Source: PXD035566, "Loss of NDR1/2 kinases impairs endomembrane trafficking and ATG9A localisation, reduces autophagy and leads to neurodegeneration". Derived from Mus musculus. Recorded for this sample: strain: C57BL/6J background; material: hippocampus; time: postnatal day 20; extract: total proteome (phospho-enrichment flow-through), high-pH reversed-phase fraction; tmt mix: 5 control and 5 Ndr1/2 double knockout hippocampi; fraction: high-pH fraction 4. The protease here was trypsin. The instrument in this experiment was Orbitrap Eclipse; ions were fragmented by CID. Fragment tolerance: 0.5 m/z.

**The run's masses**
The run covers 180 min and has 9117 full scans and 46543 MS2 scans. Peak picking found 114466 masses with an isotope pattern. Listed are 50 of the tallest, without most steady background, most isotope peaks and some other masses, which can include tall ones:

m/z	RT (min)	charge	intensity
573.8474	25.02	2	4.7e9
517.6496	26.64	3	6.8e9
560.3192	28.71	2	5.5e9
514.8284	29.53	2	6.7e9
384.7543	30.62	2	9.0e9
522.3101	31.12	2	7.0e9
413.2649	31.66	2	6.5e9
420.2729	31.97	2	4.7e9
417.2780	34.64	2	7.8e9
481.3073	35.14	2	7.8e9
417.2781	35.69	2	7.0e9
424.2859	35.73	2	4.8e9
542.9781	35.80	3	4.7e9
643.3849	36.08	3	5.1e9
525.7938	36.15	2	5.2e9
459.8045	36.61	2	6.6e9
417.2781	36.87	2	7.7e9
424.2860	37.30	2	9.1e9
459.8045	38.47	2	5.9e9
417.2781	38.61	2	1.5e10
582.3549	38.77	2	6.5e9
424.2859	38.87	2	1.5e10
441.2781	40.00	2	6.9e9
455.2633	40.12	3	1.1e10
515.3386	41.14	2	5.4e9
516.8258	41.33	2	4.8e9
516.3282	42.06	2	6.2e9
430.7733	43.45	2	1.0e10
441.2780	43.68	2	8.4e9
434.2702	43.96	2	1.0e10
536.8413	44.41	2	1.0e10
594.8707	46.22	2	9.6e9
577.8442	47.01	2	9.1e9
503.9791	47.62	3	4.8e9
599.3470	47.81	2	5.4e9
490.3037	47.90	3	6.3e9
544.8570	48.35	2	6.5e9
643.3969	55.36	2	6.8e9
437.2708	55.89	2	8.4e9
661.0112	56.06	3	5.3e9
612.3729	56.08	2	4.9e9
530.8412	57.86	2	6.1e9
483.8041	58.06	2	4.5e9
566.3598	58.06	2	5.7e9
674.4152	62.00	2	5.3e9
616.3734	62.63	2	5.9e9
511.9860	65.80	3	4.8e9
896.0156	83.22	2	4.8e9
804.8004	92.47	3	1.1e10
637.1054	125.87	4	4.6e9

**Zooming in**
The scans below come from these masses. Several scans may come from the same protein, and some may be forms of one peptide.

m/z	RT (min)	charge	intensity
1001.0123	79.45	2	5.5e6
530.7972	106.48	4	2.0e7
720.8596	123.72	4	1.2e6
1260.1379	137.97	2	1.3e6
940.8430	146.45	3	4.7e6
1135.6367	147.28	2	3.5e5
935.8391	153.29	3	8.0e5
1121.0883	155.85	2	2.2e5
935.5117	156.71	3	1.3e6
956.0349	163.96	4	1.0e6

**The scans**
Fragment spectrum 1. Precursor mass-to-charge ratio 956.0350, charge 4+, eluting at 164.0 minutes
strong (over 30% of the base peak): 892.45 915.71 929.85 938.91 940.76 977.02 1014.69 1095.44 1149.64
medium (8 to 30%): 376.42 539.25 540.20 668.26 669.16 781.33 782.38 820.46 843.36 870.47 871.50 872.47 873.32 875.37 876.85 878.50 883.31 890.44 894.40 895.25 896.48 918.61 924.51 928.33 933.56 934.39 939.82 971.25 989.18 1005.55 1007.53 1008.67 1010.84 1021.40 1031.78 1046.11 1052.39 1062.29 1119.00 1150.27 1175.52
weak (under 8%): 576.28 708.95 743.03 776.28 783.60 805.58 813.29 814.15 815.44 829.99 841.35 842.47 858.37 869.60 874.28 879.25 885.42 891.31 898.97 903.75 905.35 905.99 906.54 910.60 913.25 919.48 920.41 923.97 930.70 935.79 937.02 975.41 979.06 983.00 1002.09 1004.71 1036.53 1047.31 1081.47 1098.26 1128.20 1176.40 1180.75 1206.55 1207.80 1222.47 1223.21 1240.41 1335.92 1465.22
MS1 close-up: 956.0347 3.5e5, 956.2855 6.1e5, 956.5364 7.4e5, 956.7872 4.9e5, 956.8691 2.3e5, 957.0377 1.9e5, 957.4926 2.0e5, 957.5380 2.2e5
Peak identities:
- y1 +K(+229.16), 376.42
- y2 +Y, 539.25
- y3 +E, 668.26
- y4 +L, 781.33
- y5 +L, 894.40
- y6 +L, 1007.53
- y8 +QA, 1206.55
- y23³⁺, 1031.78
- b5, 858.37
- b13²⁺, 934.39
- b15²⁺ +QQ, 1062.29
- b16²⁺ +L, 1119.00
- b17²⁺ +L, 1175.52
- b21³⁺, 938.91
- b5-NH3, 841.35
- y3 M+1, 669.16
Best match: (+229.16)-QLEEEQRQLEILQQQLLHEQALLLEYK(+229.16)
P(correct): 99%
Competing matches: nothing close
Protein: non-specific serine/threonine protein kinase (Tnik, B2RY17)

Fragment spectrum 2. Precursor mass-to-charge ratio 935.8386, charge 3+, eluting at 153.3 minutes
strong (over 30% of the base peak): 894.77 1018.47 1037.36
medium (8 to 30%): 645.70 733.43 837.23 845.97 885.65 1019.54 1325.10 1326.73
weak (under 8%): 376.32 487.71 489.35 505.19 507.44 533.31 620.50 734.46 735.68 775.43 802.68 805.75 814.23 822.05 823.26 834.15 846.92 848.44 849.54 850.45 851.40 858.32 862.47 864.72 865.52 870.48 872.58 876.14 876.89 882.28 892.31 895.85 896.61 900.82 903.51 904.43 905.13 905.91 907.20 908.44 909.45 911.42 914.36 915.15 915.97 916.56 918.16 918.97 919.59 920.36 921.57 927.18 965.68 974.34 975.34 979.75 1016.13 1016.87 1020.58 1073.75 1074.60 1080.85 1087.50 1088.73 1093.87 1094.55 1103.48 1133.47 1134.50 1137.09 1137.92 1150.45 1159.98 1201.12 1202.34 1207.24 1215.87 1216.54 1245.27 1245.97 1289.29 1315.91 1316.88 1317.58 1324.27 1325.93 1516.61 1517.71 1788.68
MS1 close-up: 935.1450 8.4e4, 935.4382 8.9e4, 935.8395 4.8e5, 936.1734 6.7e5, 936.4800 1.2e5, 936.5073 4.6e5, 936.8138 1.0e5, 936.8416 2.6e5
Peak identities:
- y2 +MK(+229.16), 507.44
- y3 +L, 620.50
- y4 +L, 733.43
- y7 +GID, 1018.47
- y8 +N(+0.98), 1133.47
- y9²⁺ +R, 645.70
- y11 +LD, 1517.71
- y14²⁺ +VQS, 916.56
- y16²⁺ +QA, 1016.13
- y18²⁺ +IE, 1137.09
- y20²⁺ +SE, 1245.27
- b3 +(+229.16)-SSE, 533.31
- b5 +IE, 775.43
- b6 +Q, 903.51
- b7 +A, 974.34
- b12, 1516.61
- b13²⁺ +R, 837.23
- b14²⁺ +N(+0.98), 894.77
- b17²⁺ +GID, 1037.36
- b20²⁺ +LLM, 1215.87
- b14-H2O²⁺, 885.65
- y4 M+1, 734.46
- b6 M+1, 904.43
- b7 M+1, 975.34
- y7 M+1, 1019.54
- y8 M+1, 1134.50
Best match: (+229.16)-SSEIEQAVQSLDRN(+0.98)GIDLLMK(+229.16)
P(correct): 95%
Competing matches: nothing close
Protein: Actin-related protein 2/3 complex subunit 5-like protein (Arpc5l, Q9D898)

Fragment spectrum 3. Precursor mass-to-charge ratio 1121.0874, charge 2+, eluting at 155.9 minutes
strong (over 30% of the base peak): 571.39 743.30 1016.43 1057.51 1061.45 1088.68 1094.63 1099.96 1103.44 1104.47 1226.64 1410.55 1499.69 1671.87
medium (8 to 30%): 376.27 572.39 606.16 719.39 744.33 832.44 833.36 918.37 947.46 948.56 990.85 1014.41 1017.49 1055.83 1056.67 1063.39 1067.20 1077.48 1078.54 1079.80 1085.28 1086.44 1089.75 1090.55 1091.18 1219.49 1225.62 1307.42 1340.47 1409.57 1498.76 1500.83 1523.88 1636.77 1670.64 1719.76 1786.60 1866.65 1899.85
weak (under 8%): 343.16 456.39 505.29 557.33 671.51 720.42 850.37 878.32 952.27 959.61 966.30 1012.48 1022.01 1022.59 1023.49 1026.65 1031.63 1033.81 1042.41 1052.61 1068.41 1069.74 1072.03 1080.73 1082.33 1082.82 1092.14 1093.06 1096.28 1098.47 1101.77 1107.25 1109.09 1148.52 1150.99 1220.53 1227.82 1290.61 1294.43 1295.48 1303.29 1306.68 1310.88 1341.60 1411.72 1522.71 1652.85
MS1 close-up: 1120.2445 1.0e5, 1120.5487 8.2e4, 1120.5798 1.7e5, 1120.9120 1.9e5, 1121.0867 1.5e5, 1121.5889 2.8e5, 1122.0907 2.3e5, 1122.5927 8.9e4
Peak identities:
- y1 +K(+229.16), 376.27
- y2 +E, 505.29
- y3 +T, 606.16
- y4 +I, 719.39
- y5 +I, 832.44
- y6 +D, 947.46
- y7 +F, 1094.63
- y8 +M, 1225.62
- y9 +D, 1340.47
- y11 +GT, 1498.76
- y13 +GD, 1670.64
- b1 +(+229.16)-I, 343.16
- b2 +I, 456.39
- b3 +D, 571.39
- b5 +GD, 743.30
- b8 +GTD, 1016.43
- b10 +MF, 1294.43
- b11 +D, 1409.57
- b12 +I, 1522.71
- y7-NH3, 1077.48
- y13-H2O, 1652.85
- b3 M+1, 572.39
- y4 M+1, 720.42
- b5 M+1, 744.33
- b8 M+1, 1017.49
- y9 M+1, 1341.60
Best match: (+229.16)-IIDGDGTDMFDIITEK(+229.16)
P(correct): 99%
Competing matches: nothing close
Protein: Cadherin-10 (Cdh10, P70408)

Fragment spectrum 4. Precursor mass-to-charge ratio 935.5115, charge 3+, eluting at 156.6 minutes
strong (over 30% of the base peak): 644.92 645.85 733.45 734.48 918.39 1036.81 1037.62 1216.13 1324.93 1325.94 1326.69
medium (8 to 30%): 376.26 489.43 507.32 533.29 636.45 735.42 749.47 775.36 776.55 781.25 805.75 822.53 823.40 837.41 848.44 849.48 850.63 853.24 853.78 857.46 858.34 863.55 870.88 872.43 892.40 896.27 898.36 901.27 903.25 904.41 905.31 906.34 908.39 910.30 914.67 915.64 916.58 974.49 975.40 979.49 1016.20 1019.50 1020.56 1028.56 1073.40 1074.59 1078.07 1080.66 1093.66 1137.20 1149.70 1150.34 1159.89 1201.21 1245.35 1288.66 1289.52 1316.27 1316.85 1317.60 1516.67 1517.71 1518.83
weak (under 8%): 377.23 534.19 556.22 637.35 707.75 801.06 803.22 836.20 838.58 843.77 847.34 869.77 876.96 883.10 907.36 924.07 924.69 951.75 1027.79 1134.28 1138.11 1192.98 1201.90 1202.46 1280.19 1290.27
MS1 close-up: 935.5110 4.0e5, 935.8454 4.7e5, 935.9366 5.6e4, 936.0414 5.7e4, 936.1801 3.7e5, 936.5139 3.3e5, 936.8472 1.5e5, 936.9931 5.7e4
Relative to scan 2, the neutral mass is about 0.98 Da lighter. The peaks in common include scan 2's b3, b5, b7, b12, b13²⁺, y2 and y4.
Peak identities:
- y1 +K(+229.16), 376.26
- y2 +M, 507.32
- y4 +LL, 733.45
- y5 +D, 848.44
- y15²⁺, 951.75
- y19²⁺, 1201.21
- b3 +(+229.16)-SSE, 533.29
- b5 +IE, 775.36
- b7 +QA, 974.49
- b10²⁺ +VQS, 644.92
- b12 +LD, 1516.67
- b13²⁺ +R, 837.41
- b16²⁺ +NGI, 979.49
- b17²⁺ +D, 1036.81
- b19²⁺ +LL, 1149.70
- b10 or y9, 1288.66
- y1 M+1, 377.23
- y4 M+1, 734.48
- y5 M+1, 849.48
- b12 M+1, 1517.71
Best match: (+229.16)-SSEIEQAVQSLDRNGIDLLMK(+229.16)
P(correct): 99%
Competing matches: nothing close
Protein: Actin-related protein 2/3 complex subunit 5-like protein (Arpc5l, Q9D898)

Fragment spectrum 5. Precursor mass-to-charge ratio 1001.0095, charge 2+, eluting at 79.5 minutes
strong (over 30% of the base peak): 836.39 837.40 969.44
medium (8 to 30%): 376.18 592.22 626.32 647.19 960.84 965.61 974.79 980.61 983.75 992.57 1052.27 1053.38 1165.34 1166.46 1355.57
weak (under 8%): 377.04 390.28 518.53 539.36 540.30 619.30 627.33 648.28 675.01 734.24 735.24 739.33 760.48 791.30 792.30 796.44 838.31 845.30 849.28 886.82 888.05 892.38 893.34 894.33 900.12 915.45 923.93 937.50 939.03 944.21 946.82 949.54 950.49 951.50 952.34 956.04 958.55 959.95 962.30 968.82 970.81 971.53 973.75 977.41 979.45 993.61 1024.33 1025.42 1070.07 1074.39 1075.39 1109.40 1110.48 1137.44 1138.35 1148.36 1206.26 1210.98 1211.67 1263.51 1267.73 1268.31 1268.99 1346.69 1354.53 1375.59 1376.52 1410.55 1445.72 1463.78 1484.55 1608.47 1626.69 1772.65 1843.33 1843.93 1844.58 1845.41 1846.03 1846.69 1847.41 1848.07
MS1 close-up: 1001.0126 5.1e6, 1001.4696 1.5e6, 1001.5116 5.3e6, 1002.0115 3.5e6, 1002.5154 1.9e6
Peak identities:
- y1 +K(+229.16), 376.18
- y2 +Y, 539.36
- y3 +S, 626.32
- y4 +L, 739.33
- y5 +P, 836.39
- y6 +I, 949.54
- y7 +C(+57.02), 1109.40
- y9 +GT, 1267.73
- y10 +S, 1354.53
- b1 +(+229.16)-C(+57.02), 390.28
- b3 +QE, 647.19
- b4 +S, 734.24
- b5 +G, 791.30
- b6 +T, 892.38
- b7 +C(+57.02), 1052.27
- b8 +I, 1165.34
- b10 +PL, 1375.59
- a3, 619.30
- a8, 1137.44
- y1 M+1, 377.04
- y2 M+1, 540.30
- y3 M+1, 627.33
- b5 M+1, 792.30
- b6 M+1, 893.34
Best match: (+229.16)-C(+57.02)QESGTC(+57.02)IPLSYK(+229.16)
P(correct): 99%
Competing matches: nothing close
Protein: Sortilin-related receptor (Sorl1, O88307)

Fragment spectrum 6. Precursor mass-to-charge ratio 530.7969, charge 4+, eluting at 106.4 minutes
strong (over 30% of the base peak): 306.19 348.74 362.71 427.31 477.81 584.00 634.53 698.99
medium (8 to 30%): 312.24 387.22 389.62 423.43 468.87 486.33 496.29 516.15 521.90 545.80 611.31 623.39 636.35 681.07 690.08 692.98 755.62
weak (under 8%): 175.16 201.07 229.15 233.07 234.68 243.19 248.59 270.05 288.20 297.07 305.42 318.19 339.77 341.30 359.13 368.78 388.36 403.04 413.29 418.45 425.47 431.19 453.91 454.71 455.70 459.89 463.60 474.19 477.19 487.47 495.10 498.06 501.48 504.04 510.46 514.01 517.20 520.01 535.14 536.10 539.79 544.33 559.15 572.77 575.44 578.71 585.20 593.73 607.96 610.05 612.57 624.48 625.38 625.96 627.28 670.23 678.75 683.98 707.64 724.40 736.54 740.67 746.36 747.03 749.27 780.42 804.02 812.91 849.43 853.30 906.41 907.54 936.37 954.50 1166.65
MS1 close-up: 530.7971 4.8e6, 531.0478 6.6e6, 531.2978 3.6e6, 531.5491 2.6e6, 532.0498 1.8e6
Peak identities:
- y3 +VIR, 387.22
- y4 +V, 486.33
- y5 +H, 623.39
- y5²⁺, 312.24
- y6 +L, 736.54
- y6²⁺, 368.78
- y8²⁺ +GL, 453.91
- y10²⁺ +PY, 584.00
- y10³⁺, 389.62
- y11²⁺ +T, 634.53
- y11³⁺, 423.43
- y12²⁺ +E, 698.99
- y13²⁺ +I, 755.62
- y14²⁺ +D, 812.91
- b1 +(+229.16)-E, 359.13
- b2 +H, 496.29
- b2²⁺, 248.59
- b3 +D, 611.31
- b3²⁺, 306.19
- b4 +I, 724.40
- b4²⁺, 362.71
- b5 +E, 853.30
- b5²⁺, 427.31
- b6 +T, 954.50
- b6²⁺, 477.81
- b9²⁺ +PYG, 636.35
- b10²⁺ +L, 692.98
- b12³⁺ +LH, 545.80
- y12-H2O²⁺, 690.08
- b6-H2O²⁺, 468.87
- b9-H2O²⁺, 627.28
- y3 M+1, 388.36
- y4 M+1, 487.47
- y5 M+1, 624.48
Best match: (+229.16)-EHDIETPYGLLHVVIR
P(correct): 99%
Competing matches: nothing close
Protein: Protein NDRG4 (Ndrg4, Q8BTG7)

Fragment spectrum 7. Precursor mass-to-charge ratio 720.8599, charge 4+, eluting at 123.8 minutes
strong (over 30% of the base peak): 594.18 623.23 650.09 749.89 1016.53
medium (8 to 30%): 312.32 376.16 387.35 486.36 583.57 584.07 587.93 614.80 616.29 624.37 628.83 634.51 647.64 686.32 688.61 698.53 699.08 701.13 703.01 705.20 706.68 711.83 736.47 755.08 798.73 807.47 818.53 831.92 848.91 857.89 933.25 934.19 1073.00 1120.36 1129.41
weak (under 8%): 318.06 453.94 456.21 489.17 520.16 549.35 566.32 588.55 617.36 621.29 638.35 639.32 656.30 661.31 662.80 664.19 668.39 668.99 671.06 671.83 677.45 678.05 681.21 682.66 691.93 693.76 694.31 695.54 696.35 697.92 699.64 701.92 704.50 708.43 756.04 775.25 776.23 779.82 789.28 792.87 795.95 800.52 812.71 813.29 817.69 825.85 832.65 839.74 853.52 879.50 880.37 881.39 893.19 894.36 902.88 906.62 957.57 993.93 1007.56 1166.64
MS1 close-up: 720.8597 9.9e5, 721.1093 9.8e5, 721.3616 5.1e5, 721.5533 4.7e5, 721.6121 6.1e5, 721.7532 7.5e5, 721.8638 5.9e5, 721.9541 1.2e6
Relative to scan 6, the neutral mass is about 760.25 Da heavier. Shared peaks include scan 6's y3, y4, y5, y5²⁺, y6, y10²⁺, y11²⁺ and y12²⁺. Moved by the same mass, divided by the ion's charge: that scan's b2²⁺ to 628.83 (b8²⁺ here), b3²⁺ to 686.32 (b9²⁺ here), b5²⁺ to 807.47 (b11²⁺ here), b6²⁺ to 857.89 (b12²⁺ here), b9²⁺ to 1016.53 (b15²⁺ here).
Peak identities:
- y3 +VIR, 387.35
- y4 +V, 486.36
- y5 +H, 623.23
- y5²⁺, 312.32
- y6 +L, 736.47
- y8 +GL, 906.62
- y10 +PY, 1166.64
- y10²⁺, 584.07
- y11²⁺ +T, 634.51
- y12²⁺ +E, 699.08
- y17³⁺, 650.09
- y18³⁺ +D, 688.61
- b2 +(+229.16)-PE, 456.21
- b3 +C(+57.02), 616.29
- b5 +W(+15.99)D, 933.25
- b8²⁺ +GEH, 628.83
- b9²⁺ +D, 686.32
- b11²⁺ +IE, 807.47
- b12²⁺ +T, 857.89
- b15²⁺ +PYG, 1016.53
- b16²⁺ +L, 1073.00
- b17²⁺ +L, 1129.41
- b12-H2O²⁺, 848.91
- b3 M+1, 617.36
- y5 M+1, 624.37
- b5 M+1, 934.19
Best match: (+229.16)-PEC(+57.02)W(+15.99)DGEHDIETPYGLLHVVIR
P(correct): 85%
Competing matches: nothing close
Protein: Protein NDRG4 (Ndrg4, Q8BTG7)

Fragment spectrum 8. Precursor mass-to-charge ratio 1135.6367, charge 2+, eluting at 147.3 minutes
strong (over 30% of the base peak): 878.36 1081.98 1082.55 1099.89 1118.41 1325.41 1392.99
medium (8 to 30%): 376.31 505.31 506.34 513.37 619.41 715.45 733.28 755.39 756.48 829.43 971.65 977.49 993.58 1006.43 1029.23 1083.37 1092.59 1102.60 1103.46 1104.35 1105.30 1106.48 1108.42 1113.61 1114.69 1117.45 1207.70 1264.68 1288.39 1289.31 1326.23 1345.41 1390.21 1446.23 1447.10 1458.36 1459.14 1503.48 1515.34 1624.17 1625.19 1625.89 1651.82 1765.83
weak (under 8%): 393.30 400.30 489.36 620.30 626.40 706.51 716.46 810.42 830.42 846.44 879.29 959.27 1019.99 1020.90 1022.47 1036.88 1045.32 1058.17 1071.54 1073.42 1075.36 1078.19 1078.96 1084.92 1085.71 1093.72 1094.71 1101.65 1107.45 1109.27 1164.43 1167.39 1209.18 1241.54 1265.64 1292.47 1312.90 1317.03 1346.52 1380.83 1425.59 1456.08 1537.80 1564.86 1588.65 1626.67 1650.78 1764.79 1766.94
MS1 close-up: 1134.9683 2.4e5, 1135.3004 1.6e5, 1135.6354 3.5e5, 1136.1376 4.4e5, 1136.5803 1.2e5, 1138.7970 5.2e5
Peak identities:
- y1 +K(+229.16), 376.31
- y2 +E, 505.31
- y4 +ID, 733.28
- y5 +I, 846.44
- y6 +F, 993.58
- y8 +TL, 1207.70
- y9 +G, 1264.68
- y11 +GA, 1392.99
- y13 +GD, 1564.86
- y14 +S, 1651.82
- b1 +(+229.16)-Y, 393.30
- b3 +IL, 619.41
- b4 +S, 706.51
- b6 +GD, 878.36
- b8 +GA, 1006.43
- b10 +GT, 1164.43
- b13 +LFI, 1537.80
- b14 +I, 1650.78
- b15 +D, 1765.83
- y4-H2O, 715.45
- y5-NH3, 829.43
- b6 M+1, 879.29
- y9 M+1, 1265.64
- b15 M+1, 1766.94
Best match: (+229.16)-YILSGDGAGTLFIIDEK(+229.16)
P(correct): 99%
Competing matches: nothing close
Protein: Cadherin-10 (Cdh10, P70408)

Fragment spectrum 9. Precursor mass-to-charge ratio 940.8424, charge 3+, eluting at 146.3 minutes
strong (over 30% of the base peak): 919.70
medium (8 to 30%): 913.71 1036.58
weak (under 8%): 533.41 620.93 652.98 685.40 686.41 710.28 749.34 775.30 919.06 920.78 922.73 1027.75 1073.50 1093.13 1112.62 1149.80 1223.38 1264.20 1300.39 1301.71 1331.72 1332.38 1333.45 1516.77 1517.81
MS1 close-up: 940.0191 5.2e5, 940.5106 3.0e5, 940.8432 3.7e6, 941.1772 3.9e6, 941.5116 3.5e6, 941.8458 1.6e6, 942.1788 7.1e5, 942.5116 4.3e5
Against scan 4, this peptide measures about 15.99 Da heavier. The peaks in common include that scan's b12, b17²⁺ and b19²⁺. Moved by the same mass: that scan's y4 to 749.34.
Peak identities:
- y4, 749.34
- y9²⁺, 652.98
- b12, 1516.77
- b17²⁺, 1036.58
- b19²⁺ +LL, 1149.80
- b15-H2O²⁺, 913.71
- b12 M+1, 1517.81
Best match: (+229.16)-SSEIEQAVQSLDRNGIDLLM(+15.99)K(+229.16)
P(correct): 99%
Competing matches: nothing close
Protein: Actin-related protein 2/3 complex subunit 5-like protein (Arpc5l, Q9D898)

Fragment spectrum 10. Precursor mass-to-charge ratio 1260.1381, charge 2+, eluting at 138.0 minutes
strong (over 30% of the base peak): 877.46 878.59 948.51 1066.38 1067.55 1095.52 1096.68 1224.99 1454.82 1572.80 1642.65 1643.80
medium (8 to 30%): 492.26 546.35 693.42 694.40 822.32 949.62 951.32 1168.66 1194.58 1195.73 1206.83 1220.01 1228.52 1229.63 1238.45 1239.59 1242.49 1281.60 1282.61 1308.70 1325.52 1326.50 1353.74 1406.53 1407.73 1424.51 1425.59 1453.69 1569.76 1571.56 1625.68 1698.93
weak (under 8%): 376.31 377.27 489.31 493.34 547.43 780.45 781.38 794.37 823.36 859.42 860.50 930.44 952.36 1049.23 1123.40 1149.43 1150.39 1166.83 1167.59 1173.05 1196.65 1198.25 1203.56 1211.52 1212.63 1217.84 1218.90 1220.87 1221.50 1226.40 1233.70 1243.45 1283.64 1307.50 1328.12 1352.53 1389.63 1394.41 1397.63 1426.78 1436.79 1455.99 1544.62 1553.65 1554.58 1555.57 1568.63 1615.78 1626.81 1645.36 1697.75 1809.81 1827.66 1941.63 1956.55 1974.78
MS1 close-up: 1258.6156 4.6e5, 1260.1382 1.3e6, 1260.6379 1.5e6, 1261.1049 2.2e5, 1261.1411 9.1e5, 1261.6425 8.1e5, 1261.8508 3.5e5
Peak identities:
- y1 +K(+229.16), 376.31
- y2 +L, 489.31
- y3 +G, 546.35
- y4 +F, 693.42
- y5 +S, 780.45
- y6 +P, 877.46
- y7 +A, 948.51
- y8 +F, 1095.52
- y9 +V, 1194.58
- y10 +S, 1281.60
- y12 +TA, 1453.69
- y14 +ED, 1697.75
- b2 +(+229.16)-FD, 492.26
- b5 +SNE, 822.32
- b6 +E, 951.32
- b7 +D, 1066.38
- b9 +TA, 1238.45
- b10 +S, 1325.52
- b11 +V, 1424.51
- b12 +F, 1571.56
- b13 +A, 1642.65
- y6-H2O, 859.42
- y7-H2O, 930.44
- y12-NH3, 1436.79
- b7-NH3, 1049.23
- b8-H2O, 1149.43
- b8-NH3, 1150.39
- b9-NH3, 1221.50
- b10-H2O, 1307.50
- b11-H2O, 1406.53
- b12-H2O, 1553.65
- b12-NH3, 1554.58
- b13-NH3, 1625.68
- a5, 794.37
- b2 M+1, 493.34
- y3 M+1, 547.43
- y5 M+1, 781.38
- b5 M+1, 823.36
- y6 M+1, 878.59
- b6 M+1, 952.36
- y9 M+1, 1195.73
- b12-NH3 M+1, 1555.57
- b13-NH3 M+1, 1626.81
Best match: (+229.16)-FDSNEEDTASVFAPSFGLK(+229.16)
P(correct): 99%
Competing matches: nothing close
Protein: DNA topoisomerase 2-beta (Top2b, Q64511)

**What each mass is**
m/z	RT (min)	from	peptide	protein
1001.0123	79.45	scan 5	(+229.16)-C(+57.02)QESGTC(+57.02)IPLSYK(+229.16)	Sorl1
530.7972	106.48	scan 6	(+229.16)-EHDIETPYGLLHVVIR	Ndrg4
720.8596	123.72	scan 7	(+229.16)-PEC(+57.02)W(+15.99)DGEHDIETPYGLLHVVIR	Ndrg4
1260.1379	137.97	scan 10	(+229.16)-FDSNEEDTASVFAPSFGLK(+229.16)	Top2b
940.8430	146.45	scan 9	(+229.16)-SSEIEQAVQSLDRNGIDLLM(+15.99)K(+229.16)	Arpc5l
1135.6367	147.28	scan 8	(+229.16)-YILSGDGAGTLFIIDEK(+229.16)	Cdh10
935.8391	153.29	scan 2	(+229.16)-SSEIEQAVQSLDRN(+0.98)GIDLLMK(+229.16)	Arpc5l
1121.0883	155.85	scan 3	(+229.16)-IIDGDGTDMFDIITEK(+229.16)	Cdh10
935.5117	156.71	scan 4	(+229.16)-SSEIEQAVQSLDRNGIDLLMK(+229.16)	Arpc5l
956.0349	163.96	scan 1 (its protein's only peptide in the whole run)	(+229.16)-QLEEEQRQLEILQQQLLHEQALLLEYK(+229.16)	Tnik (rests on one peptide)

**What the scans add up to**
- Scans 3 and 8: 2 peptides of Cadherin-10 (Cdh10, P70408). These scans cover residues 91-107 and 308-323 of its 788 residues.
- Scans 6 and 7: 2 peptides of Protein NDRG4 (Ndrg4, Q8BTG7). These scans cover residues 2-23 of its 352 residues.